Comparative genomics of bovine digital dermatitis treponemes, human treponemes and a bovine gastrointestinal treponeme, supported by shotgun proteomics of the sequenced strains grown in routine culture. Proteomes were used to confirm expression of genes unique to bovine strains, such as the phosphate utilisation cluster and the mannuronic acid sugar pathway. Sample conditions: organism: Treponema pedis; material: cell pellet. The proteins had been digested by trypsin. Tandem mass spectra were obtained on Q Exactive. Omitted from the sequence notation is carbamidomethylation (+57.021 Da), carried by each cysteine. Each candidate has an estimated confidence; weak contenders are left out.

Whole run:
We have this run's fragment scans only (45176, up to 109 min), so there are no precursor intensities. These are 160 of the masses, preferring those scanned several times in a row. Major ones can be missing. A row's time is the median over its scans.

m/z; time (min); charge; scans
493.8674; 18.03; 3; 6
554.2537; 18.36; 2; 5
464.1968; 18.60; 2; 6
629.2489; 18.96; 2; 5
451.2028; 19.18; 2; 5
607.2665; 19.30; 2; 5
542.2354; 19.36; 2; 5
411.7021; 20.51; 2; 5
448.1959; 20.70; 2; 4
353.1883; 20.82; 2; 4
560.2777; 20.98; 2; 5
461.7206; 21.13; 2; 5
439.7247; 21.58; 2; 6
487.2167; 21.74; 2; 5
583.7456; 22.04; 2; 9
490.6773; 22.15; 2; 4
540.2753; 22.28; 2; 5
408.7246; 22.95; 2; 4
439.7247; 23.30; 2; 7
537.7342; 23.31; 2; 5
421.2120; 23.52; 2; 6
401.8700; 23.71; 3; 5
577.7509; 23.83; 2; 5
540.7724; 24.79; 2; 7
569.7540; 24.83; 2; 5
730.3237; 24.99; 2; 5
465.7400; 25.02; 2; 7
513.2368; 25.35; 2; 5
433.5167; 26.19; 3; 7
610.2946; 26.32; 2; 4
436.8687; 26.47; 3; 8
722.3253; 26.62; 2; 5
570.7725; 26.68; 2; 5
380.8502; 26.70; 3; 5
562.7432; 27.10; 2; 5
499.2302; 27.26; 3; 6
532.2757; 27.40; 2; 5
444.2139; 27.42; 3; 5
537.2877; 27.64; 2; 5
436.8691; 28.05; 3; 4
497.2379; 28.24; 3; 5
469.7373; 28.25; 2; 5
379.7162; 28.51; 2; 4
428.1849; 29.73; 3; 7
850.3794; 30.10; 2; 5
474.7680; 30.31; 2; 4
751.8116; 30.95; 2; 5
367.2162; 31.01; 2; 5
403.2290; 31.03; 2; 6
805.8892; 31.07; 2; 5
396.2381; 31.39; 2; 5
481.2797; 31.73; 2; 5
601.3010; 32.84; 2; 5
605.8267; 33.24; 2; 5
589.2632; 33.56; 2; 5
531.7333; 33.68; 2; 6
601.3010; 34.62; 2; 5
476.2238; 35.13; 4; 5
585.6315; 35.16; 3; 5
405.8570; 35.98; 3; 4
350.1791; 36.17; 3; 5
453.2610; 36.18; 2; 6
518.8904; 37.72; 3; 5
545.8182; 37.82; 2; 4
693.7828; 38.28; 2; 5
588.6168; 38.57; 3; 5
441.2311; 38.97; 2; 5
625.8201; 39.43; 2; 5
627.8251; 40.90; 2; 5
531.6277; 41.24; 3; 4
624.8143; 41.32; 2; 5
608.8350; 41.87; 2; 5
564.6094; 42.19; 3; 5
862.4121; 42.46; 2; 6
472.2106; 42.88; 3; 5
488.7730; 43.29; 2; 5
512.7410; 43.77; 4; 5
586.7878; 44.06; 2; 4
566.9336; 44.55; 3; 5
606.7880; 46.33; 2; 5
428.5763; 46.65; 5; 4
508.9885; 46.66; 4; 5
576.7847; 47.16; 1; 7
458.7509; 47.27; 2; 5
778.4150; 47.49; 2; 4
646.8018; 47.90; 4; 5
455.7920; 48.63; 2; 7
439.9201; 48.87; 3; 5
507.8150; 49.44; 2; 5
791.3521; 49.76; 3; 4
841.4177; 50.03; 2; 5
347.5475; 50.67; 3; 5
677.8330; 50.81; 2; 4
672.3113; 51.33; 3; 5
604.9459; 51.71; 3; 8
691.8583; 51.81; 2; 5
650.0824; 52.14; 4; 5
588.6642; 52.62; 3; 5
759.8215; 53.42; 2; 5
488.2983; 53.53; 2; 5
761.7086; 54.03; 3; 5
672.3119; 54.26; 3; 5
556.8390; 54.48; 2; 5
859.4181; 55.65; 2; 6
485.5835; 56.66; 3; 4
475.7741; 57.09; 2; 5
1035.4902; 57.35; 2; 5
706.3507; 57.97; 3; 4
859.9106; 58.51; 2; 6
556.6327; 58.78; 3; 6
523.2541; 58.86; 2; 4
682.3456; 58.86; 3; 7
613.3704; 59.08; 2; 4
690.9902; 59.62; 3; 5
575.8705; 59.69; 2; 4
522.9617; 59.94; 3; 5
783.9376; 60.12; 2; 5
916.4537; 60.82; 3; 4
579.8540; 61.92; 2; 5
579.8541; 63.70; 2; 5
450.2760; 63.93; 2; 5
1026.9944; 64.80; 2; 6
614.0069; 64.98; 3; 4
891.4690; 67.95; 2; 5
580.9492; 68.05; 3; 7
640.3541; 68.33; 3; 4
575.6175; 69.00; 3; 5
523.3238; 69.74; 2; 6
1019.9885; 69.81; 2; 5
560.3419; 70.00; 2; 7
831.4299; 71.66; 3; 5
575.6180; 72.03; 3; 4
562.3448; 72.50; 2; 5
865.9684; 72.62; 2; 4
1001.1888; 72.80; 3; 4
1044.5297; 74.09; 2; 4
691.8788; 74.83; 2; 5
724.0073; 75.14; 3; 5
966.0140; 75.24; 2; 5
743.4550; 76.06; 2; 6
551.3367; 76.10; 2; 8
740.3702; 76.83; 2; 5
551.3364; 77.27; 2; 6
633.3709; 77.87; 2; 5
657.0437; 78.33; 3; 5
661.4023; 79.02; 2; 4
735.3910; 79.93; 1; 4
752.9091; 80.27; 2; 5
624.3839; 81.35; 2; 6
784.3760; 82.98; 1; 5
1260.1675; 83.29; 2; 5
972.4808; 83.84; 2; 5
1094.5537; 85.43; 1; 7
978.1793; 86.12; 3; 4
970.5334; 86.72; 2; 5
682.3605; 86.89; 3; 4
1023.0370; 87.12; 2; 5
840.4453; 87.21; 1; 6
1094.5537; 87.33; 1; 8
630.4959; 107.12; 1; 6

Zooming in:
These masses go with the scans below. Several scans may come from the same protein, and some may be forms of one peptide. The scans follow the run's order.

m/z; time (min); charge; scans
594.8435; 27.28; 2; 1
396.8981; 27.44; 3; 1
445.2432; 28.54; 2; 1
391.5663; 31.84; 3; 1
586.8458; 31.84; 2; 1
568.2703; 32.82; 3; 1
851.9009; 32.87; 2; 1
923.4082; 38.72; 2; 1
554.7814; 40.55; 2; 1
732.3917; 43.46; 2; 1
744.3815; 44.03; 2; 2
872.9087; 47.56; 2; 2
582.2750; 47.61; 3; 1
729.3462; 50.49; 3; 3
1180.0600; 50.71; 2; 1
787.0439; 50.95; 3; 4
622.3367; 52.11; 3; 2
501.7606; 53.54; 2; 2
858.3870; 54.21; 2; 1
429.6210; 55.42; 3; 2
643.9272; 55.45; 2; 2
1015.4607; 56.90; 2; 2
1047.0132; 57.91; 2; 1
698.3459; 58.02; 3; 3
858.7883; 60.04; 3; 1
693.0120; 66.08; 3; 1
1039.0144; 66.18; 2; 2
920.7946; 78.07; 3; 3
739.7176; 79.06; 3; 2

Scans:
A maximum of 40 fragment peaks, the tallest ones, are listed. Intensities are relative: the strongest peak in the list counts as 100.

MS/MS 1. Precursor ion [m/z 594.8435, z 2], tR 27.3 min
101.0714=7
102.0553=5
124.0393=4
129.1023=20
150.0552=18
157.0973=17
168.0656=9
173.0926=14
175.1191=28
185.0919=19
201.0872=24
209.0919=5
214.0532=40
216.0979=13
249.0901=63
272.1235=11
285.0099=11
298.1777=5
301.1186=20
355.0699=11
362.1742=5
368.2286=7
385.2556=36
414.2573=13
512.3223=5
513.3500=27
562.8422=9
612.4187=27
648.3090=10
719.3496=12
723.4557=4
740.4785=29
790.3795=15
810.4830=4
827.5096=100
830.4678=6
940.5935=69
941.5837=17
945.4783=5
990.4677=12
Proposed sequence: TM(ox)ISQVKPIR, near certain
Source protein: Thioredoxin domain-containing protein (TPE_2389, S6A1R6, Treponema pedis)
Fragment matches: 827.5096 [y7], 940.5935 [y8], 249.0901 [b2], 385.2556 [y3], 740.4785 [y6], 175.1191 [y1], 513.3500 [y4], 612.4187 [y5], 185.0919 [b2-CH4SO], 216.0979 [internal-SQ], 414.2573 [y7++], 562.8422 [prec-CH4SO++], 101.0714 [imm Q], 368.2286 [y3-NH3], 362.1742 [b3], 298.1777 [b3-CH4SO], 723.4557 [y6-NH3], 810.4830 [y7-NH3]

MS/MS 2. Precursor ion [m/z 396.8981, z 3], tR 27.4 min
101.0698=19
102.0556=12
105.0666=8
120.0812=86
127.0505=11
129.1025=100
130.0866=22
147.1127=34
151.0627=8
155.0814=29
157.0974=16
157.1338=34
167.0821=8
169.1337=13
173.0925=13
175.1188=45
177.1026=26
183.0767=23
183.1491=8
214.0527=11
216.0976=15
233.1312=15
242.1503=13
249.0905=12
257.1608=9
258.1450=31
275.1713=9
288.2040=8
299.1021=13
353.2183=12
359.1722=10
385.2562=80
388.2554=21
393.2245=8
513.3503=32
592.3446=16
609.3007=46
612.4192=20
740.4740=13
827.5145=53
The same neutral mass as scan 1, at another charge and at about the same time. Shared peaks include that scan's b2, y1, y3, y4, y5, y6 and y7.
Proposed sequence: TM(ox)ISQVKPIR, near certain
Source protein: Thioredoxin domain-containing protein (TPE_2389, S6A1R6, Treponema pedis)
Fragment matches: 385.2562 [y3], 827.5145 [y7], 175.1188 [y1], 513.3503 [y4], 612.4192 [y5], 101.0698 [imm Q], 740.4740 [y6], 249.0905 [b2], 288.2040 [y2]

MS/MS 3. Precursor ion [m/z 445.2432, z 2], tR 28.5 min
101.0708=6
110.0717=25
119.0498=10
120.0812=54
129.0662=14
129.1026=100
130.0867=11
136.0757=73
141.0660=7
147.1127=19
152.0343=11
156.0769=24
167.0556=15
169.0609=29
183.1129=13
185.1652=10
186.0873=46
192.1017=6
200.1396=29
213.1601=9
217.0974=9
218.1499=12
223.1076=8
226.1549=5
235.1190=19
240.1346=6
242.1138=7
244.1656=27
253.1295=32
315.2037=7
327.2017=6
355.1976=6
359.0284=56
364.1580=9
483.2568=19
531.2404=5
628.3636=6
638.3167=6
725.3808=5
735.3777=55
Proposed sequence: FNAEIAPK, near certain
Source protein: Thioredoxin domain-containing protein (TPE_2389, S6A1R6, Treponema pedis)
Fragment matches: 129.1026 [y1-H2O], 120.0812 [imm F], 244.1656 [y2], 147.1127 [y1], 130.0867 [y1-NH3], 315.2037 [y3], 628.3636 [y6], 725.3808 [y7-NH3], 226.1549 [y2-H2O]

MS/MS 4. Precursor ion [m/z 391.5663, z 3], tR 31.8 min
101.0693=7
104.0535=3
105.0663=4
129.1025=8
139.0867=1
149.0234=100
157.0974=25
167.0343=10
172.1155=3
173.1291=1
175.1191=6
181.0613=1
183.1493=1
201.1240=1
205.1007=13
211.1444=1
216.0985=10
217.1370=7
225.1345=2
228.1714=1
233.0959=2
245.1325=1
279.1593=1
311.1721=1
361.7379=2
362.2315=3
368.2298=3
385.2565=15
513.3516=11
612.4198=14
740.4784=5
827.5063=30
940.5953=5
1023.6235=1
Against scan 1, this peptide measures about 16.00 Da lighter. Shared peaks include scan 1's y1, y3, y4, y5, y6, y7 and y8. Shifted by that mass: scan 1's b2 to 233.0959.
Proposed sequence: TMISQVKPIR, near certain
Source protein: Thioredoxin domain-containing protein (TPE_2389, S6A1R6, Treponema pedis)
Fragment matches: 827.5063 [y7], 385.2565 [y3], 612.4198 [y5], 205.1007 [a2], 513.3516 [y4], 175.1191 [y1], 940.5953 [y8], 740.4784 [y6], 104.0535 [imm M], 368.2298 [y3-NH3], 362.2315 [y6-NH3++], 233.0959 [b2]

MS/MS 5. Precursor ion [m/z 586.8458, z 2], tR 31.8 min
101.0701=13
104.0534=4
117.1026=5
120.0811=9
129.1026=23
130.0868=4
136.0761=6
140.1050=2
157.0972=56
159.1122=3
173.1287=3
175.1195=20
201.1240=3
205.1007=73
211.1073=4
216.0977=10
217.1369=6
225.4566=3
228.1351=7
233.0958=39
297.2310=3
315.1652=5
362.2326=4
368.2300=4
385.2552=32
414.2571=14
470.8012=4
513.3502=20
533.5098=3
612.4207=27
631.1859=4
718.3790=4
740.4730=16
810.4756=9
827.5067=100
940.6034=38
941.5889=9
Same neutral mass as scan 4, at another charge and at about the same time. Shared peaks include scan 4's b2, y1, y3, y4, y5, y6, y7 and y8.
Proposed sequence: TMISQVKPIR, near certain
Source protein: Thioredoxin domain-containing protein (TPE_2389, S6A1R6, Treponema pedis)
Fragment matches: 827.5067 [y7], 205.1007 [a2], 233.0958 [b2], 940.6034 [y8], 385.2552 [y3], 612.4207 [y5], 175.1195 [y1], 513.3502 [y4], 740.4730 [y6], 414.2571 [y7++], 101.0701 [imm Q], 216.0977 [internal-SQ], 810.4756 [y7-NH3], 228.1351 [internal-QV], 315.1652 [internal-SQV], 470.8012 [y8++], 368.2300 [y3-NH3], 362.2326 [y6-NH3++], 104.0534 [imm M], 201.1240 [internal-IS], 173.1287 [internal-IS-CO]

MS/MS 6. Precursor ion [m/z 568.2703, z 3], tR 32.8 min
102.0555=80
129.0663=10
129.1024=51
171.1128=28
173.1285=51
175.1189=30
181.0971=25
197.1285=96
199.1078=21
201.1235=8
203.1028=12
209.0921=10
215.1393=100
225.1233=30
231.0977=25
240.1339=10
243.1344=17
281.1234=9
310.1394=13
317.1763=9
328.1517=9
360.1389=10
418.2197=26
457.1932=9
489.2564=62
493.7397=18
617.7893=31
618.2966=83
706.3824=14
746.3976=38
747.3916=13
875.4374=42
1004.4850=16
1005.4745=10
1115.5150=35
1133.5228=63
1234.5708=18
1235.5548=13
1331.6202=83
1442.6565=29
Proposed sequence: ELEPTEEEKEAGWR, near certain
Source protein: Thioredoxin domain-containing protein (TPE_2389, S6A1R6, Treponema pedis)
Fragment matches: 215.1393 [a2], 618.2966 [y5], 1331.6202 [y11], 102.0555 [a1], 1133.5228 [y9], 489.2564 [y4], 875.4374 [y7], 746.3976 [y6], 1115.5150 [y9-H2O], 617.7893 [y10++], 225.1233 [b2-H2O], 175.1189 [y1], 1442.6565 [y12-H2O], 171.1128 [internal-PT-CO], 418.2197 [y3], 181.0971 [internal-PT-H2O], 231.0977 [internal-TE], 199.1078 [internal-PT], 493.7397 [y8-H2O++], 1234.5708 [y10], 243.1344 [b2], 1004.4850 [y8], 310.1394 [internal-EPT-H2O], 203.1028 [internal-TE-CO], 129.0663 [internal-AG], 360.1389 [internal-TEE], 457.1932 [internal-EPTE], 328.1517 [internal-EPT]

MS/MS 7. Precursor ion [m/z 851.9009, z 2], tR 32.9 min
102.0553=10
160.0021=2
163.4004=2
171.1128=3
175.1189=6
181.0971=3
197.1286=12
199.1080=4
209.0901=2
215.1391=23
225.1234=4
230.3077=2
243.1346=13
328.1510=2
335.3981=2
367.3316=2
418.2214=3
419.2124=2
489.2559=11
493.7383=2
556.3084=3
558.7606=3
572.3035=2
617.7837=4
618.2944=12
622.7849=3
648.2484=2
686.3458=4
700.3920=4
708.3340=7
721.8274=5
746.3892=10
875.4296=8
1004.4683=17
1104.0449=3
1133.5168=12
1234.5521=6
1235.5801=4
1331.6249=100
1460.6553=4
Same neutral mass as scan 6, in a different charge state and at about the same time. Recurring here: scan 6's y5, y6, y7, y8, y9, y10, y10++ and y11.
Proposed sequence: ELEPTEEEKEAGWR, near certain
Source protein: Thioredoxin domain-containing protein (TPE_2389, S6A1R6, Treponema pedis)
Fragment matches: 1331.6249 [y11], 215.1391 [a2], 1004.4683 [y8], 243.1346 [b2], 618.2944 [y5], 1133.5168 [y9], 489.2559 [y4], 746.3892 [y6], 102.0553 [a1], 875.4296 [y7], 1234.5521 [y10], 175.1189 [y1], 721.8274 [y12-H2O++], 617.7837 [y10++], 199.1080 [internal-PT], 225.1234 [b2-H2O], 1460.6553 [y12], 171.1128 [internal-PT-CO], 418.2214 [y3], 181.0971 [internal-PT-H2O], 558.7606 [y9-NH3++], 493.7383 [y8-H2O++], 328.1510 [internal-EPT]

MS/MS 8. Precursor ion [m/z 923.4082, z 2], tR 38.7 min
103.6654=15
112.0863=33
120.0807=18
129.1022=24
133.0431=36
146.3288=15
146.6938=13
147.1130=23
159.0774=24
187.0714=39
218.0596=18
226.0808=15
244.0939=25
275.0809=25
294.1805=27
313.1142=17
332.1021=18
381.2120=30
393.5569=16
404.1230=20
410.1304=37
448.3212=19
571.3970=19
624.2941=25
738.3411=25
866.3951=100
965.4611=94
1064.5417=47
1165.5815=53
Proposed sequence: DAGCNYTVVQNNESFK, near certain
Source protein: Thioredoxin domain-containing protein (TPE_2389, S6A1R6, Treponema pedis)
Fragment matches: 866.3951 [y7], 965.4611 [y8], 1165.5815 [y10], 1064.5417 [y9], 187.0714 [b2], 133.0431 [imm C(cam)], 381.2120 [y3], 294.1805 [y2], 275.0809 [internal-CN], 624.2941 [y5], 244.0939 [b3], 738.3411 [y6], 159.0774 [a2], 129.1022 [y1-H2O], 147.1130 [y1], 404.1230 [b4], 120.0807 [imm F], 218.0596 [internal-GC], 332.1021 [internal-GCN], 226.0808 [b3-H2O]

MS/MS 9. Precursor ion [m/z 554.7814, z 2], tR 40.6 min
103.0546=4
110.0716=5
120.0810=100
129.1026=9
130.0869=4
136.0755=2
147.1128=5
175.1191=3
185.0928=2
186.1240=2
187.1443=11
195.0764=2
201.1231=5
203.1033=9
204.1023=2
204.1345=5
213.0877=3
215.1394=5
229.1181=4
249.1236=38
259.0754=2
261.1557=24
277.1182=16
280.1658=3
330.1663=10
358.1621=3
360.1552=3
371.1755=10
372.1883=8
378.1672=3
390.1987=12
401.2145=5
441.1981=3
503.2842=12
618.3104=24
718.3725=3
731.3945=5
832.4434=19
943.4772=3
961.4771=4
Proposed sequence: FETIDLEGGK, near certain
Source protein: Thioredoxin domain-containing protein (TPE_2389, S6A1R6, Treponema pedis)
Fragment matches: 120.0810 [imm F], 249.1236 [a2], 261.1557 [y3], 618.3104 [y6], 832.4434 [y8], 277.1182 [b2], 390.1987 [y4], 503.2842 [y5], 187.1443 [internal-TI-CO], 330.1663 [internal-TID], 129.1026 [y1-H2O], 372.1883 [y4-H2O], 201.1231 [internal-ID-CO], 147.1128 [y1], 731.3945 [y7], 215.1394 [internal-TI], 204.1345 [y2], 229.1181 [internal-ID], 130.0869 [y1-NH3], 961.4771 [y9], 360.1552 [b3-H2O], 943.4772 [y9-H2O], 358.1621 [internal-DLE], 378.1672 [b3], 186.1240 [y2-H2O]

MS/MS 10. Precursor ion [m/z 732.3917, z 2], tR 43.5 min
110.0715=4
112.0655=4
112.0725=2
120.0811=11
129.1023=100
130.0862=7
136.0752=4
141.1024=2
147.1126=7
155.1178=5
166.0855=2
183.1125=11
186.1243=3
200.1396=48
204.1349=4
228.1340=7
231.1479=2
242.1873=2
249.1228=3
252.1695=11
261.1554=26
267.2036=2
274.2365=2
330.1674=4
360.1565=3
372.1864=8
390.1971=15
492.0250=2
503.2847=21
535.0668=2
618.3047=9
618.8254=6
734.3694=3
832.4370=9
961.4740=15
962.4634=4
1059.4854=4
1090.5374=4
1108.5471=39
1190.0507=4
Against scan 9, this peptide measures about 355.22 Da heavier. Shared peaks include that scan's y1, y2, y3, y4, y5, y6, y8 and y9.
Proposed sequence: NLKFETIDLEGGK, near certain
Source protein: Thioredoxin domain-containing protein (TPE_2389, S6A1R6, Treponema pedis)
Fragment matches: 129.1023 [y1-H2O], 200.1396 [a2], 1108.5471 [y10], 261.1554 [y3], 503.2847 [y5], 390.1971 [y4], 961.4740 [y9], 120.0811 [imm F], 832.4370 [y8], 618.3047 [y6], 372.1864 [y4-H2O], 147.1126 [y1], 130.0862 [y1-NH3], 228.1340 [b2], 618.8254 [y11++], 204.1349 [y2], 1090.5374 [y10-H2O], 330.1674 [internal-TID], 186.1243 [y2-H2O], 242.1873 [internal-LK]

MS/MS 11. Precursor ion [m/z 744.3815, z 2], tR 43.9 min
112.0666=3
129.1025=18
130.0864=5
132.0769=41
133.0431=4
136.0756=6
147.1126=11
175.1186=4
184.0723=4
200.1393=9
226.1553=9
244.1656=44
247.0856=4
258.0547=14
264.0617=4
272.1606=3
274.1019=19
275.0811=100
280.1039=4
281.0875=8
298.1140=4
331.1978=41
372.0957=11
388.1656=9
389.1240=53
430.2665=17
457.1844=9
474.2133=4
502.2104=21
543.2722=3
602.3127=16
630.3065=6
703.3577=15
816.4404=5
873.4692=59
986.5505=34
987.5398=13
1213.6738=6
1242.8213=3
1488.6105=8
Proposed sequence: NCNIIGITGDVSPK, near certain
Source protein: Thioredoxin domain-containing protein (TPE_2389, S6A1R6, Treponema pedis)
Fragment matches: 275.0811 [b2], 873.4692 [y9], 389.1240 [b3], 244.1656 [y2], 331.1978 [y3], 986.5505 [y10], 502.2104 [b4], 274.1019 [internal-TGD], 129.1025 [y1-H2O], 430.2665 [y4], 602.3127 [y6], 703.3577 [y7], 258.0547 [b2-NH3], 372.0957 [b3-NH3], 147.1126 [y1], 388.1656 [internal-CNI], 226.1553 [y2-H2O], 1213.6738 [y12], 130.0864 [y1-NH3], 816.4404 [y8], 247.0856 [a2], 474.2133 [a4], 133.0431 [imm C(cam)], 272.1606 [internal-GIT]

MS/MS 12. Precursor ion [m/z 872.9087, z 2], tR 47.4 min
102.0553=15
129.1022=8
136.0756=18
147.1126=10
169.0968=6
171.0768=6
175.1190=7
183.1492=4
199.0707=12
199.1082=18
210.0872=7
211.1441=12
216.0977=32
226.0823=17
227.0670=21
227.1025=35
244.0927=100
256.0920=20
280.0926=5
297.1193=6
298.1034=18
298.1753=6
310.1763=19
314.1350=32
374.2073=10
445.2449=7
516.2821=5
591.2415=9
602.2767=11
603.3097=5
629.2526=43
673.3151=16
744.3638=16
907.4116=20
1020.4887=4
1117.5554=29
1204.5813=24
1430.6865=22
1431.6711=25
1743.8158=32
Proposed sequence: NEAPESPLYAAYEYK, near certain
Source protein: Thioredoxin domain-containing protein (TPE_2389, S6A1R6, Treponema pedis)
Fragment matches: 244.0927 [b2], 227.1025 [internal-PE], 314.1350 [internal-PES], 216.0977 [a2], 1117.5554 [y9], 1204.5813 [y10], 1430.6865 [y12], 227.0670 [b2-NH3], 907.4116 [y7], 310.1763 [y2], 136.0756 [imm Y], 298.1034 [b3-NH3], 199.1082 [internal-PE-CO], 226.0823 [b2-H2O], 673.3151 [y5], 744.3638 [y6], 102.0553 [imm E], 211.1441 [internal-PL], 602.2767 [y4], 374.2073 [internal-PLY], 147.1126 [y1], 129.1022 [y1-H2O], 445.2449 [internal-PLYA], 297.1193 [b3-H2O], 298.1753 [internal-SPL], 169.0968 [internal-AP], 516.2821 [internal-PLYAA], 183.1492 [internal-PL-CO], 1020.4887 [y8]

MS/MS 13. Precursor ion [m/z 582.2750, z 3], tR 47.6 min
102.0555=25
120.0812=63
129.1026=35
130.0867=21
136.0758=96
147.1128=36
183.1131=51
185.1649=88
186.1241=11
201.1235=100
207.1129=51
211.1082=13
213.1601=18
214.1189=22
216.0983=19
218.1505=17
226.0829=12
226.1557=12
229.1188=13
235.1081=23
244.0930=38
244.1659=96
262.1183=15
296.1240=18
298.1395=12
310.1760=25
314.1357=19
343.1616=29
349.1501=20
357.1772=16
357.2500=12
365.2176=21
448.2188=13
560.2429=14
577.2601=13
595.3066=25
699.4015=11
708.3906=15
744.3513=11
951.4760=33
Same neutral mass as scan 12, at another charge and at about the same time. The peaks in common include that scan's b2, y1, y2 and y6.
Proposed sequence: NEAPESPLYAAYEYK, very likely
Source protein: Thioredoxin domain-containing protein (TPE_2389, S6A1R6, Treponema pedis)
Fragment matches: 136.0758 [imm Y], 244.0930 [b2], 147.1128 [y1], 129.1026 [y1-H2O], 310.1760 [y2], 102.0555 [imm E], 130.0867 [y1-NH3], 216.0983 [a2], 314.1357 [internal-PES], 296.1240 [internal-PES-H2O], 211.1082 [y3-H2O++], 298.1395 [internal-EAP], 226.0829 [b2-H2O], 744.3513 [y6]

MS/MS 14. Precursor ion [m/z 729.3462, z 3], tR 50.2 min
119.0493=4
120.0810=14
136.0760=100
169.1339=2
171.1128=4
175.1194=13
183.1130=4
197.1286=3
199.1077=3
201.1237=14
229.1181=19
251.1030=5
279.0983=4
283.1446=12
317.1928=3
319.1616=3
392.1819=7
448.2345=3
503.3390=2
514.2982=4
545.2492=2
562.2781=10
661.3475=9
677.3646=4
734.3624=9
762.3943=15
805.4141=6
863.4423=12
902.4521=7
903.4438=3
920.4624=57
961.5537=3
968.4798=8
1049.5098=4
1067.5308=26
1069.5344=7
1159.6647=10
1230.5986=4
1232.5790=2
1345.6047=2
Proposed sequence: RPAFFDAYGDNLDTNAVDGK, toss-up
Source protein: Thioredoxin domain-containing protein (TPE_2389, S6A1R6, Treponema pedis), if the peptide is right
Fragment matches: 136.0760 [imm Y], 120.0810 [imm F], 734.3624 [b6], 968.4798 [b8], 805.4141 [b7], 319.1616 [y3]
Likely interfering peptide: LDYFGTTVNMAAR (2+), giving 175.1194 [y1], 229.1181 [b2], 317.1928 [y3], 392.1819 [b3], 448.2345 [y4], 562.2781 [y5], 661.3475 [y6], 762.3943 [y7], 863.4423 [y8], 920.4624 [y9], 1067.5308 [y10], 1230.5986 [y11]

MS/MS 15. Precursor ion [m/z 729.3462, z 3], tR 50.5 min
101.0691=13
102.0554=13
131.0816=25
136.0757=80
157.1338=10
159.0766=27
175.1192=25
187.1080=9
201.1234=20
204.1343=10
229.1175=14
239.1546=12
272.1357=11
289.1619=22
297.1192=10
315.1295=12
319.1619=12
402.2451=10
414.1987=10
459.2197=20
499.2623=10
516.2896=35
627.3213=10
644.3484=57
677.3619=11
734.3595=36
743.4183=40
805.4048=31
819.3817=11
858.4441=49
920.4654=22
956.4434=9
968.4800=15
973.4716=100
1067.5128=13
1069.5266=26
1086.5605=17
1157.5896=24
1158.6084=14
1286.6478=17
Proposed sequence: RPAFFDAYGDNLDTNAVDGK, very likely
Source protein: Thioredoxin domain-containing protein (TPE_2389, S6A1R6, Treponema pedis)
Fragment matches: 136.0757 [imm Y], 734.3595 [b6], 805.4048 [b7], 968.4800 [b8], 319.1619 [y3], 819.3817 [y8], 204.1343 [y2], 187.1080 [y2-NH3]
Likely interfering peptide: SASSVQTQIEAIDDVQNINR (3+), giving 159.0766 [b2], 175.1192 [y1], 289.1619 [y2], 402.2451 [y3], 516.2896 [y4], 644.3484 [y5], 743.4183 [y6], 858.4441 [y7], 973.4716 [y8], 1086.5605 [y9], 1157.5896 [y10]

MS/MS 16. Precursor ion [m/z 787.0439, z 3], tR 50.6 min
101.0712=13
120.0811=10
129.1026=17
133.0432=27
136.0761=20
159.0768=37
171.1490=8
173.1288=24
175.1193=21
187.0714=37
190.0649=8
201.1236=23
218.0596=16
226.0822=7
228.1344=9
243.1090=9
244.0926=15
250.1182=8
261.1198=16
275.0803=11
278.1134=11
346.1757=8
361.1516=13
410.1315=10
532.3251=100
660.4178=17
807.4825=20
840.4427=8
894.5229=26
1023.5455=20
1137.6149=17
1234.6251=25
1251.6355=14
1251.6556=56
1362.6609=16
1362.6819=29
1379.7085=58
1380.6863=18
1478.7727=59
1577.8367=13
Compared with scan 8, this peptide measures about 513.31 Da heavier. Recurring here: scan 8's b2 and b3. Shifted by that mass: scan 8's y1 to 660.4178 (y5 here), y2 to 807.4825 (y6 here), y3 to 894.5229 (y7 here), y5 to 1137.6149 (y9 here), y6 to 1251.6556 (y10 here).
Proposed sequence: DAGCNYTVVQNNESFKPLFR, near certain
Source protein: Thioredoxin domain-containing protein (TPE_2389, S6A1R6, Treponema pedis)
Fragment matches: 532.3251 [y4], 1478.7727 [y12], 1379.7085 [y11], 1251.6556 [y10], 187.0714 [b2], 159.0768 [a2], 1362.6819 [y11-NH3], 133.0432 [imm C(cam)], 894.5229 [y7], 1234.6251 [y10-NH3], 173.1288 [internal-TV-CO], 201.1236 [internal-TV], 175.1193 [y1], 136.0761 [imm Y], 807.4825 [y6], 660.4178 [y5], 1137.6149 [y9], 218.0596 [internal-GC], 244.0926 [b3], 101.0712 [imm Q], 1577.8367 [y13], 278.1134 [internal-NY], 275.0803 [internal-CN], 120.0811 [imm F], 243.1090 [internal-QN], 228.1344 [internal-VQ], 190.0649 [internal-GC-CO], 250.1182 [internal-NY-CO], 226.0822 [b3-H2O]

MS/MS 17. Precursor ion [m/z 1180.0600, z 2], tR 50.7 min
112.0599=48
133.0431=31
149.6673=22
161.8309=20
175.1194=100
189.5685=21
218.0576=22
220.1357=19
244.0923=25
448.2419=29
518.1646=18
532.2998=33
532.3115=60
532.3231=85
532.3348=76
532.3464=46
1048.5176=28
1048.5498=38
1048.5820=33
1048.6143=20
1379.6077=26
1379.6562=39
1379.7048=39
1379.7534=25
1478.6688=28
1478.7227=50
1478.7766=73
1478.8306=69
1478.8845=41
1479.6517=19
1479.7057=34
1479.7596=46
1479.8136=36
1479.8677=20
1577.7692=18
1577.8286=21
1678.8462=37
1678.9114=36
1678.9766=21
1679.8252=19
Same neutral mass as scan 16, at another charge and at about the same time. Shared peaks include that scan's b3, y1, y4, y11, y12 and y13.
Proposed sequence: DAGCNYTVVQNNESFKPLFR, very likely
Source protein: Thioredoxin domain-containing protein (TPE_2389, S6A1R6, Treponema pedis)
Fragment matches: 175.1194 [y1], 532.3231 [y4], 1478.7766 [y12], 1379.7048 [y11], 1678.9114 [y14], 133.0431 [imm C(cam)], 244.0923 [b3], 1577.8286 [y13], 518.1646 [b5]

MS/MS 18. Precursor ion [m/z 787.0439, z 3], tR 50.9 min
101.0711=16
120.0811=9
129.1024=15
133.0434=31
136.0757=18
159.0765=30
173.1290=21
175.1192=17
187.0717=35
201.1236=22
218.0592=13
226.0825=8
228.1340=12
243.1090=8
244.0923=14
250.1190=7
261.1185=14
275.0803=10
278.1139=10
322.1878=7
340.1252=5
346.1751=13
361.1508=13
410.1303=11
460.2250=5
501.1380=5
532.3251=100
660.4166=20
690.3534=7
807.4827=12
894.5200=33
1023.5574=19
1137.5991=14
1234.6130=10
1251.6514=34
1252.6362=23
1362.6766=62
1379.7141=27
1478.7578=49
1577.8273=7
Same precursor as scan 16 and at about the same time. The peaks in common include that scan's y5, y6, y7, y9, y10, y11, y12 and y13.
Proposed sequence: DAGCNYTVVQNNESFKPLFR, near certain
Source protein: Thioredoxin domain-containing protein (TPE_2389, S6A1R6, Treponema pedis)
Fragment matches: 532.3251 [y4], 1362.6766 [y11-NH3], 1478.7578 [y12], 187.0717 [b2], 1251.6514 [y10], 894.5200 [y7], 133.0434 [imm C(cam)], 159.0765 [a2], 1379.7141 [y11], 201.1236 [internal-TV], 173.1290 [internal-TV-CO], 660.4166 [y5], 1023.5574 [y8], 136.0757 [imm Y], 175.1192 [y1], 101.0711 [imm Q], 1137.5991 [y9], 244.0923 [b3], 218.0592 [internal-GC], 228.1340 [internal-VQ], 807.4827 [y6], 1234.6130 [y10-NH3], 278.1139 [internal-NY], 275.0803 [internal-CN], 120.0811 [imm F], 243.1090 [internal-QN], 226.0825 [b3-H2O], 1577.8273 [y13], 322.1878 [y2], 690.3534 [y11++], 250.1190 [internal-NY-CO], 501.1380 [b5-NH3]

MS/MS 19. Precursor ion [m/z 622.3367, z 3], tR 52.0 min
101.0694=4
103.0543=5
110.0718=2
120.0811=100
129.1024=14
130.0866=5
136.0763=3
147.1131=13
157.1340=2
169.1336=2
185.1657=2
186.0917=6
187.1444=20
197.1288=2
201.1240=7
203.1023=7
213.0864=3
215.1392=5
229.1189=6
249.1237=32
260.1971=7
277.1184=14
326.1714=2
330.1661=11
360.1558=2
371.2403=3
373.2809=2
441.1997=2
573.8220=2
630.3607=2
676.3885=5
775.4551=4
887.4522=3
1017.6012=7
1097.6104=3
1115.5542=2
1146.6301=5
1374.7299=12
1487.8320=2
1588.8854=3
Compared with scan 9, this peptide measures about 756.44 Da heavier. The peaks in common include scan 9's b2 and y1. Moved by the same mass: that scan's y3 to 1017.6012 (y10 here), y4 to 1146.6301 (y11 here), y7 to 1487.8320 (y14 here), y8 to 1588.8854 (y15 here).
Proposed sequence: FETIDLEGGKVTSDILK, near certain
Source protein: Thioredoxin domain-containing protein (TPE_2389, S6A1R6, Treponema pedis)
Fragment matches: 120.0811 [imm F], 249.1237 [a2], 187.1444 [y3++], 277.1184 [b2], 129.1024 [y1-H2O], 147.1131 [y1], 330.1661 [internal-TID], 201.1240 [internal-VT], 1017.6012 [y10], 260.1971 [y2], 229.1189 [internal-ID], 130.0866 [y1-NH3], 1146.6301 [y11], 676.3885 [y6], 215.1392 [internal-TI], 775.4551 [y7], 1588.8854 [y15], 373.2809 [y3], 197.1288 [internal-TI-H2O], 1487.8320 [y14], 630.3607 [y12++], 360.1558 [b3-H2O], 573.8220 [y11++]

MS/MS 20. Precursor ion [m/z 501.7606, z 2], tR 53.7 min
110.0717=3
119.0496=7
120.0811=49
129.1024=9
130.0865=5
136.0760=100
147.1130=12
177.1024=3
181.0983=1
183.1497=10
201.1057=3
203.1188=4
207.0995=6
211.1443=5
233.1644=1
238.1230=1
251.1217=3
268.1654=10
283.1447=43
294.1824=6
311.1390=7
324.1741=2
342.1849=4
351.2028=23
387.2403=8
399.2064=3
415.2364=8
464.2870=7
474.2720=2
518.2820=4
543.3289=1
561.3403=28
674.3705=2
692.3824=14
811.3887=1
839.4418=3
Proposed sequence: YFMPIGFK, near certain
Source protein: Thioredoxin domain-containing protein (TPE_2389, S6A1R6, Treponema pedis)
Fragment matches: 136.0760 [imm Y], 120.0811 [imm F], 283.1447 [a2], 561.3403 [y5], 351.2028 [y3], 692.3824 [y6], 147.1130 [y1], 183.1497 [internal-PI-CO], 268.1654 [internal-PIG], 129.1024 [y1-H2O], 415.2364 [internal-PIGF], 311.1390 [b2], 464.2870 [y4], 294.1824 [y2], 211.1443 [internal-PI], 130.0865 [y1-NH3], 342.1849 [internal-MPI], 839.4418 [y7], 399.2064 [internal-MPIG]

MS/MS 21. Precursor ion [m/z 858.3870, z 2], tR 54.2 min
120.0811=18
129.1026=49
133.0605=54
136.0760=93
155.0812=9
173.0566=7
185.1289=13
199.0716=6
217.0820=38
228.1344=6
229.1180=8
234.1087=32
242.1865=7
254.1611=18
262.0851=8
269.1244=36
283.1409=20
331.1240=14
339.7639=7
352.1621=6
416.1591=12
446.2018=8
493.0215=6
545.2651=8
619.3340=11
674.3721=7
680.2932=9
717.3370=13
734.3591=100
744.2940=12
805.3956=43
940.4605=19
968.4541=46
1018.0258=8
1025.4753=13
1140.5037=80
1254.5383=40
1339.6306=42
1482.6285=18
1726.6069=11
Proposed sequence: RPAFFDAYGDNLDTN, near certain
Source protein: Thioredoxin domain-containing protein (TPE_2389, S6A1R6, Treponema pedis)
Fragment matches: 734.3591 [b6], 136.0760 [imm Y], 1140.5037 [b10], 133.0605 [y1], 968.4541 [b8], 805.3956 [b7], 1254.5383 [b11], 217.0820 [y2-NH3], 234.1087 [y2], 940.4605 [a8], 120.0811 [imm F], 254.1611 [b2], 331.1240 [y3-H2O], 1025.4753 [b9], 717.3370 [b6-NH3], 619.3340 [b5], 229.1180 [internal-LD], 173.0566 [internal-GD], 228.1344 [internal-NL]

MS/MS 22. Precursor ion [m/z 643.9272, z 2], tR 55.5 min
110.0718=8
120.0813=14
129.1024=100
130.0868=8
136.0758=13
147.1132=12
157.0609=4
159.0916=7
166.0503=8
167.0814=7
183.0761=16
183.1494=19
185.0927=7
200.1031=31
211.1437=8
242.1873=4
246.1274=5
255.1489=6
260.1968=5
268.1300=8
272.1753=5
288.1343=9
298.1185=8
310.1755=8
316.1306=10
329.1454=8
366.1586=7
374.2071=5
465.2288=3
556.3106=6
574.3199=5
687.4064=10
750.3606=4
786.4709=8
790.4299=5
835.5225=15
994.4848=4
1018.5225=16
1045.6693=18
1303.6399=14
Proposed sequence: IKPIYSLIVLK, very likely
Source protein: Thioredoxin domain-containing protein (TPE_2389, S6A1R6, Treponema pedis)
Fragment matches: 129.1024 [y1-H2O], 1045.6693 [y9], 136.0758 [imm Y], 147.1132 [y1], 130.0868 [y1-NH3], 260.1968 [y2], 242.1873 [b2]

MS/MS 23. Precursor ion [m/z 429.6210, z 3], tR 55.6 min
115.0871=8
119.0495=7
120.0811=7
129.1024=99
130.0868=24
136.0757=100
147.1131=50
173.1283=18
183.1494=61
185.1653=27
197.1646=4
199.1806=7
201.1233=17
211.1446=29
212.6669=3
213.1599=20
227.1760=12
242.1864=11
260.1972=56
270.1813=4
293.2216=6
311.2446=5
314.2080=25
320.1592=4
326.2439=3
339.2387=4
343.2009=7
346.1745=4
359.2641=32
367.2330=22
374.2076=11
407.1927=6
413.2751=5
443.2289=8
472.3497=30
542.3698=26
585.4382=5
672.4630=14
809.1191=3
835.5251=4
The same neutral mass as scan 22, at another charge and at about the same time. Shared peaks include scan 22's b2, y1 and y2.
Proposed sequence: IKPIYSLIVLK, near certain
Source protein: Thioredoxin domain-containing protein (TPE_2389, S6A1R6, Treponema pedis)
Fragment matches: 136.0757 [imm Y], 129.1024 [y1-H2O], 183.1494 [internal-PI-CO], 260.1972 [y2], 147.1131 [y1], 359.2641 [y3], 472.3497 [y4], 211.1446 [internal-PI], 185.1653 [internal-IV-CO], 314.2080 [internal-SLI], 130.0868 [y1-NH3], 213.1599 [internal-IV], 173.1283 [internal-SL-CO], 201.1233 [internal-SL], 672.4630 [y6], 227.1760 [internal-LI], 374.2076 [internal-PIY], 242.1864 [b2], 199.1806 [internal-LI-CO], 343.2009 [b6-NH3++], 293.2216 [y5++], 585.4382 [y5], 311.2446 [a3], 413.2751 [internal-SLIV], 339.2387 [b3], 835.5251 [y7], 326.2439 [internal-LIV]

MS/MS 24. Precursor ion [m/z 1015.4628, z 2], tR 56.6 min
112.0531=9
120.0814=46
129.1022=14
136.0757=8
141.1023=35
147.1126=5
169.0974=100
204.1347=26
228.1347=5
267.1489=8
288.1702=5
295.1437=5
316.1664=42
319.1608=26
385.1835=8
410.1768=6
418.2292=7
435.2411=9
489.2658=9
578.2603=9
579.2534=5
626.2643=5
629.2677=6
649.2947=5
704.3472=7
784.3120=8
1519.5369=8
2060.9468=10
Relative to scan 15, the neutral mass is about 156.11 Da lighter. The peaks in common include scan 15's y2 and y3. Moved by the same mass: that scan's b6 to 578.2603 (b5 here), b7 to 649.2947 (b6 here).
Proposed sequence: PAFFDAYGDNLDTNAVDGK, near certain
Source protein: Thioredoxin domain-containing protein (TPE_2389, S6A1R6, Treponema pedis)
Fragment matches: 169.0974 [b2], 120.0814 [imm F], 316.1664 [b3], 141.1023 [a2], 319.1608 [y3], 204.1347 [y2], 129.1022 [y1-H2O], 578.2603 [b5], 489.2658 [y5], 267.1489 [internal-FF-CO], 136.0757 [imm Y], 418.2292 [y4], 649.2947 [b6], 288.1702 [a3], 228.1347 [internal-NL], 295.1437 [internal-FF], 147.1126 [y1]

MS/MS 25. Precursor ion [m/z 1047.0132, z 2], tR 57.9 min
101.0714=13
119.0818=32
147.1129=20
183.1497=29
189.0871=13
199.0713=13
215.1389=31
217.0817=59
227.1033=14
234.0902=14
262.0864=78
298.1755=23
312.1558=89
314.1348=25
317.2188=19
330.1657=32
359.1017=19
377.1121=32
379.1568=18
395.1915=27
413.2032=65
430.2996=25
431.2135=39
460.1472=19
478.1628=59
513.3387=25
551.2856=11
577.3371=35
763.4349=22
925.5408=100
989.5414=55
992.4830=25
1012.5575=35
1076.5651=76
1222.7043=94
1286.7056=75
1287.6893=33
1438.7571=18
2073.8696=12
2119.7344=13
Proposed sequence: DTITCTDPISPESVM(ox)LGIK, near certain
Source protein: Thioredoxin domain-containing protein (TPE_2389, S6A1R6, Treponema pedis)
Fragment matches: 925.5408 [y9-CH4SO], 1222.7043 [y12-CH4SO], 312.1558 [b3-H2O], 262.0864 [internal-TC], 1076.5651 [y10], 1286.7056 [y12], 413.2032 [b4-H2O], 217.0817 [b2], 478.1628 [internal-TCTD], 989.5414 [y9], 431.2135 [b4], 577.3371 [y5], 377.1121 [internal-CTD], 330.1657 [b3], 215.1389 [internal-TI], 314.1348 [internal-TDP], 513.3387 [y5-CH4SO], 430.2996 [y4], 298.1755 [internal-PIS], 763.4349 [y7], 147.1129 [y1], 359.1017 [internal-CTD-H2O], 317.2188 [y3], 234.0902 [internal-TC-CO], 227.1033 [internal-PE], 189.0871 [a2], 199.0713 [b2-H2O]

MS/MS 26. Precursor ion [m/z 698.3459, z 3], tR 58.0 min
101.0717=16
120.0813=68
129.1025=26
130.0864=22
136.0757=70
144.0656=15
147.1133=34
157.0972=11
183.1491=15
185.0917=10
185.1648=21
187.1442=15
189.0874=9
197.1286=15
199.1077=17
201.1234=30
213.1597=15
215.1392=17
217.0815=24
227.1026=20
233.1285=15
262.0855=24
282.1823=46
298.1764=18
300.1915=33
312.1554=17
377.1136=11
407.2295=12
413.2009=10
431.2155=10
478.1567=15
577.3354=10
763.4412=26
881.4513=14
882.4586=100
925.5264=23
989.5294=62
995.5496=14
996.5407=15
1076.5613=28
The same neutral mass as scan 25, at another charge and at about the same time. Recurring here: scan 25's b2, b4, y1, y5, y7, y9 and y10.
Proposed sequence: DTITCTDPISPESVM(ox)LGIK, very likely
Source protein: Thioredoxin domain-containing protein (TPE_2389, S6A1R6, Treponema pedis)
Fragment matches: 989.5294 [y9], 147.1133 [y1], 300.1915 [y3-NH3], 1076.5613 [y10], 129.1025 [y1-H2O], 763.4412 [y7], 217.0815 [b2], 130.0864 [y1-NH3], 298.1764 [internal-PIS], 312.1554 [b3-H2O], 478.1567 [internal-TCTD], 377.1136 [internal-CTD], 413.2009 [b4-H2O], 431.2155 [b4], 577.3354 [y5], 189.0874 [a2]

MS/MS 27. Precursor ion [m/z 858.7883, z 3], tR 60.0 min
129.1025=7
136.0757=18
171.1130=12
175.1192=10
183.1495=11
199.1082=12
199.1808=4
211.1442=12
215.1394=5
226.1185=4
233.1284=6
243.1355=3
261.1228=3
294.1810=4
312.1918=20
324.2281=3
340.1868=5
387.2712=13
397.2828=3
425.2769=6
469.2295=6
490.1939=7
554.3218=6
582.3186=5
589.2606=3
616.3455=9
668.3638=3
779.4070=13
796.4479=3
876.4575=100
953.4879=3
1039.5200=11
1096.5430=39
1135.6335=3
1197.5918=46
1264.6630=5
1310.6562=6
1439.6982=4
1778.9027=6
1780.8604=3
Proposed sequence: TPLIENKPLEEITGYPYNDVIR, near certain
Source protein: Thioredoxin domain-containing protein (TPE_2389, S6A1R6, Treponema pedis)
Fragment matches: 876.4575 [y7], 1197.5918 [y10], 1096.5430 [y9], 312.1918 [b3], 136.0757 [imm Y], 779.4070 [y6], 387.2712 [y3], 199.1082 [b2], 211.1442 [internal-PL], 171.1130 [a2], 1039.5200 [y8], 183.1495 [internal-PL-CO], 175.1192 [y1], 616.3455 [y5], 490.1939 [internal-PYND], 1778.9027 [y15], 233.1284 [internal-YP-CO], 469.2295 [internal-PLEE], 425.2769 [b4], 1310.6562 [y11], 554.3218 [b5], 340.1868 [internal-PLE], 1264.6630 [b11], 215.1394 [internal-IT], 294.1810 [b3-H2O], 1439.6982 [y12], 796.4479 [b7], 589.2606 [internal-PYNDV], 261.1228 [internal-YP], 1135.6335 [b10], 668.3638 [b6], 397.2828 [a4], 243.1355 [y4-NH3++], 324.2281 [internal-PLI]

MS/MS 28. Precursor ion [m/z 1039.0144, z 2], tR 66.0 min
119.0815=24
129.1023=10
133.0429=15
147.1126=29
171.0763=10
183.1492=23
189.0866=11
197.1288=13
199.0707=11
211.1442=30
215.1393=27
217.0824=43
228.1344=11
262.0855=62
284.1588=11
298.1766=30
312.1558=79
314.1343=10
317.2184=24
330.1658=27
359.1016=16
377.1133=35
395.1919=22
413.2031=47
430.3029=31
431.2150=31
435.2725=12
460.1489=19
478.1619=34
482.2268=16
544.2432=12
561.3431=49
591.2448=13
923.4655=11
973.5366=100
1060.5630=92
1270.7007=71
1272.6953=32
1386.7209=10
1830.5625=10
Relative to scan 25, this peptide measures about 16.00 Da lighter. Recurring here: that scan's b2, b3, b4, y1, y3 and y4. Moved by the same mass: scan 25's y5 to 561.3431, y9 to 973.5366, y10 to 1060.5630, y12 to 1270.7007.
Proposed sequence: DTITCTDPISPESVMLGIK, near certain
Source protein: Thioredoxin domain-containing protein (TPE_2389, S6A1R6, Treponema pedis)
Fragment matches: 973.5366 [y9], 1060.5630 [y10], 312.1558 [b3-H2O], 1270.7007 [y12], 262.0855 [internal-TC], 561.3431 [y5], 413.2031 [b4-H2O], 217.0824 [b2], 377.1133 [internal-CTD], 478.1619 [internal-TCTD], 431.2150 [b4], 430.3029 [y4], 298.1766 [internal-PIS], 211.1442 [internal-PI], 147.1126 [y1], 215.1393 [internal-TI], 330.1658 [b3], 317.2184 [y3], 183.1492 [internal-PI-CO], 359.1016 [internal-CTD-H2O], 133.0429 [imm C(cam)], 197.1288 [internal-TI-H2O], 591.2448 [b5], 544.2432 [internal-PESVM], 199.0707 [b2-H2O], 189.0866 [a2], 129.1023 [y1-H2O], 314.1343 [internal-TDP]

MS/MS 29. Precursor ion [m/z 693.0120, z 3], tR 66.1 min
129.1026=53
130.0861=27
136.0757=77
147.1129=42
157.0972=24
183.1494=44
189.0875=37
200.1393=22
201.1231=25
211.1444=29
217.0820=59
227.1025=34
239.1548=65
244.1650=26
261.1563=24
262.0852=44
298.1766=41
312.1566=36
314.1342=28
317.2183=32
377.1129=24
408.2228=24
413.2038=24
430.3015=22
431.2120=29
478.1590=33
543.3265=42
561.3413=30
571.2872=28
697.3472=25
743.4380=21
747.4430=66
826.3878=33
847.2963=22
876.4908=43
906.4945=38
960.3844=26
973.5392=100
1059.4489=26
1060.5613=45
The same neutral mass as scan 28, in a different charge state and at about the same time. Recurring here: that scan's b2, b4, y1, y3, y4, y5, y9 and y10.
Proposed sequence: DTITCTDPISPESVMLGIK, near certain
Source protein: Thioredoxin domain-containing protein (TPE_2389, S6A1R6, Treponema pedis)
Fragment matches: 973.5392 [y9], 747.4430 [y7], 217.0820 [b2], 129.1026 [y1-H2O], 1060.5613 [y10], 262.0852 [internal-TC], 183.1494 [internal-PI-CO], 876.4908 [y8], 147.1129 [y1], 298.1766 [internal-PIS], 189.0875 [a2], 312.1566 [b3-H2O], 227.1025 [internal-PE], 478.1590 [internal-TCTD], 317.2183 [y3], 561.3413 [y5], 211.1444 [internal-PI], 431.2120 [b4], 314.1342 [internal-TDP], 130.0861 [y1-NH3], 201.1231 [internal-IS], 413.2038 [b4-H2O], 377.1129 [internal-CTD], 430.3015 [y4]

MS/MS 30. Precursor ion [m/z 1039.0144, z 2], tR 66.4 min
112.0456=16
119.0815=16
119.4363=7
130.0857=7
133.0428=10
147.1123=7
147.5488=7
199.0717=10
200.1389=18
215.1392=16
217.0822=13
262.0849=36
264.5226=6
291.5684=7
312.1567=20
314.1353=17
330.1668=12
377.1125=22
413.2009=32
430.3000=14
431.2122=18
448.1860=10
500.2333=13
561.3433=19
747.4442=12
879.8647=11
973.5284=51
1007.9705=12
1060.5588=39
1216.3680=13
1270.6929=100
Same precursor as scan 28 and at about the same time. Recurring here: scan 28's b3, b4, y1, y4, y5, y9, y10 and y12.
Proposed sequence: DTITCTDPISPESVMLGIK, near certain
Source protein: Thioredoxin domain-containing protein (TPE_2389, S6A1R6, Treponema pedis)
Fragment matches: 1270.6929 [y12], 973.5284 [y9], 1060.5588 [y10], 262.0849 [internal-TC], 413.2009 [b4-H2O], 377.1125 [internal-CTD], 312.1567 [b3-H2O], 561.3433 [y5], 431.2122 [b4], 314.1353 [internal-TDP], 215.1392 [internal-TI], 430.3000 [y4], 217.0822 [b2], 747.4442 [y7], 330.1668 [b3], 199.0717 [b2-H2O], 133.0428 [imm C(cam)], 130.0857 [y1-NH3], 147.1123 [y1]

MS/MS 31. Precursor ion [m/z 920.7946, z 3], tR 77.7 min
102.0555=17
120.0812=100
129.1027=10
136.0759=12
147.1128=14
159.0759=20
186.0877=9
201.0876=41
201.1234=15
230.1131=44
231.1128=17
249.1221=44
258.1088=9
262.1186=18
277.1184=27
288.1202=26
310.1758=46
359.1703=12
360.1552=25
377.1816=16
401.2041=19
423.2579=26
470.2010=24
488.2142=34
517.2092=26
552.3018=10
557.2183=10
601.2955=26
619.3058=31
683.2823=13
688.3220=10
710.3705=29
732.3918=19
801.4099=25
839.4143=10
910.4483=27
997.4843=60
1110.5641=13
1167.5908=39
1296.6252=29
Proposed sequence: EFTQILSIAEFNAEGLSAESAEIYK, near certain
Source protein: Thioredoxin domain-containing protein (TPE_2389, S6A1R6, Treponema pedis)
Fragment matches: 120.0812 [imm F], 997.4843 [y9], 310.1758 [y2], 249.1221 [a2], 230.1131 [internal-TQ], 201.0876 [internal-AE], 1167.5908 [y11], 488.2142 [b4-H2O], 619.3058 [b5], 710.3705 [y6], 1296.6252 [y12], 277.1184 [b2], 910.4483 [y8], 288.1202 [internal-SAE], 601.2955 [b5-H2O], 423.2579 [y3], 801.4099 [b7-H2O], 360.1552 [b3-H2O], 159.0759 [internal-SA], 401.2041 [internal-SIAE], 732.3918 [b6], 262.1186 [internal-FN], 102.0555 [a1], 377.1816 [internal-FTQ], 201.1234 [internal-LS], 147.1128 [y1], 1110.5641 [y10], 136.0759 [imm Y], 359.1703 [internal-FTQ-H2O], 552.3018 [y4], 839.4143 [y7], 129.1027 [y1-H2O], 186.0877 [internal-NA], 258.1088 [internal-AEG]

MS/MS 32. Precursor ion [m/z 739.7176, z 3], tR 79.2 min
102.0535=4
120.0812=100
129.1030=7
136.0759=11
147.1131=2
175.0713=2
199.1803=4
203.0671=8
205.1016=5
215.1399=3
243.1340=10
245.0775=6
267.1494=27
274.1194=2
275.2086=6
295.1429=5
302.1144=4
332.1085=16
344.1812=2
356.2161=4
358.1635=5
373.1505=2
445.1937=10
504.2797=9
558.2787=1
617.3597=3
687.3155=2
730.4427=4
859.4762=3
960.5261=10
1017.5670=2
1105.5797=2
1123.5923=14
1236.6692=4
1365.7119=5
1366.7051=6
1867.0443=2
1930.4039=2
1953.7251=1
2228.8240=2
Proposed sequence: FFSDELIEIYTELINDKK, near certain
Source protein: Thioredoxin domain-containing protein (TPE_2389, S6A1R6, Treponema pedis)
Fragment matches: 120.0812 [imm F], 267.1494 [a2], 332.1085 [internal-SDE], 1123.5923 [y9], 136.0759 [imm Y], 445.1937 [internal-SDEL], 243.1340 [internal-EL], 960.5261 [y8], 504.2797 [y4], 203.0671 [internal-SD], 129.1030 [y1-H2O], 245.0775 [internal-DE], 275.2086 [y2], 1366.7051 [y11 isotope], 1365.7119 [y11], 295.1429 [b2], 730.4427 [y6], 1236.6692 [y10], 356.2161 [internal-ELI], 102.0535 [imm E], 617.3597 [y5], 215.1399 [internal-EL-CO], 859.4762 [y7], 344.1812 [internal-TEL], 1105.5797 [y9-H2O], 175.0713 [internal-SD-CO], 147.1131 [y1]

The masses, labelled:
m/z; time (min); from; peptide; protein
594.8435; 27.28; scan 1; TM(ox)ISQVKPIR; Thioredoxin domain-containing protein (S6A1R6)
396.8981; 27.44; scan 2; TM(ox)ISQVKPIR; Thioredoxin domain-containing protein (S6A1R6)
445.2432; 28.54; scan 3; FNAEIAPK; Thioredoxin domain-containing protein (S6A1R6)
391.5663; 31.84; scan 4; TMISQVKPIR; Thioredoxin domain-containing protein (S6A1R6)
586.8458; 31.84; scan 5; TMISQVKPIR; Thioredoxin domain-containing protein (S6A1R6)
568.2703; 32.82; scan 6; ELEPTEEEKEAGWR; Thioredoxin domain-containing protein (S6A1R6)
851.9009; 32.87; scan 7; ELEPTEEEKEAGWR; Thioredoxin domain-containing protein (S6A1R6)
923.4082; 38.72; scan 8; DAGCNYTVVQNNESFK; Thioredoxin domain-containing protein (S6A1R6)
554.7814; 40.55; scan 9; FETIDLEGGK; Thioredoxin domain-containing protein (S6A1R6)
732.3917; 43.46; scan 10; NLKFETIDLEGGK; Thioredoxin domain-containing protein (S6A1R6)
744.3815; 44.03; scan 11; NCNIIGITGDVSPK; Thioredoxin domain-containing protein (S6A1R6)
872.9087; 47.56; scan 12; NEAPESPLYAAYEYK; Thioredoxin domain-containing protein (S6A1R6)
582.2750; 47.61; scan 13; NEAPESPLYAAYEYK; Thioredoxin domain-containing protein (S6A1R6)
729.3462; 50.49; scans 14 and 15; RPAFFDAYGDNLDTNAVDGK; Thioredoxin domain-containing protein (S6A1R6)
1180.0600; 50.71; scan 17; DAGCNYTVVQNNESFKPLFR; Thioredoxin domain-containing protein (S6A1R6)
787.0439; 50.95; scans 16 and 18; DAGCNYTVVQNNESFKPLFR; Thioredoxin domain-containing protein (S6A1R6)
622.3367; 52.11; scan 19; FETIDLEGGKVTSDILK; Thioredoxin domain-containing protein (S6A1R6)
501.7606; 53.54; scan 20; YFMPIGFK; Thioredoxin domain-containing protein (S6A1R6)
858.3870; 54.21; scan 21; RPAFFDAYGDNLDTN; Thioredoxin domain-containing protein (S6A1R6)
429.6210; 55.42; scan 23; IKPIYSLIVLK; Thioredoxin domain-containing protein (S6A1R6)
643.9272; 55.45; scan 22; IKPIYSLIVLK; Thioredoxin domain-containing protein (S6A1R6)
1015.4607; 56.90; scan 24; PAFFDAYGDNLDTNAVDGK; Thioredoxin domain-containing protein (S6A1R6)
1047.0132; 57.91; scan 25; DTITCTDPISPESVM(ox)LGIK; Thioredoxin domain-containing protein (S6A1R6)
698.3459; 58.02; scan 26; DTITCTDPISPESVM(ox)LGIK; Thioredoxin domain-containing protein (S6A1R6)
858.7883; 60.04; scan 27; TPLIENKPLEEITGYPYNDVIR; Thioredoxin domain-containing protein (S6A1R6)
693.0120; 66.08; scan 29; DTITCTDPISPESVMLGIK; Thioredoxin domain-containing protein (S6A1R6)
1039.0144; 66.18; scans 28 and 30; DTITCTDPISPESVMLGIK; Thioredoxin domain-containing protein (S6A1R6)
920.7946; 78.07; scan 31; EFTQILSIAEFNAEGLSAESAEIYK; Thioredoxin domain-containing protein (S6A1R6)
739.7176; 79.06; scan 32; FFSDELIEIYTELINDKK; Thioredoxin domain-containing protein (S6A1R6)

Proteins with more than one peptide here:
- Scans 1, 2, 3, 4, 5, 6, 7, 8, 9, 10, 11, 12, 13, 15, 16, 17, 18, 19, 20, 21, 22, 23, 24, 25, 26, 27, 28, 29, 30, 31 and 32: 19 peptides of Thioredoxin domain-containing protein (TPE_2389, S6A1R6, Treponema pedis). These scans cover residues 28-49, 52-104, 114-154, 158-231, 266-279 and 293-312 of its 360 residues. Scan 14 may belong here too.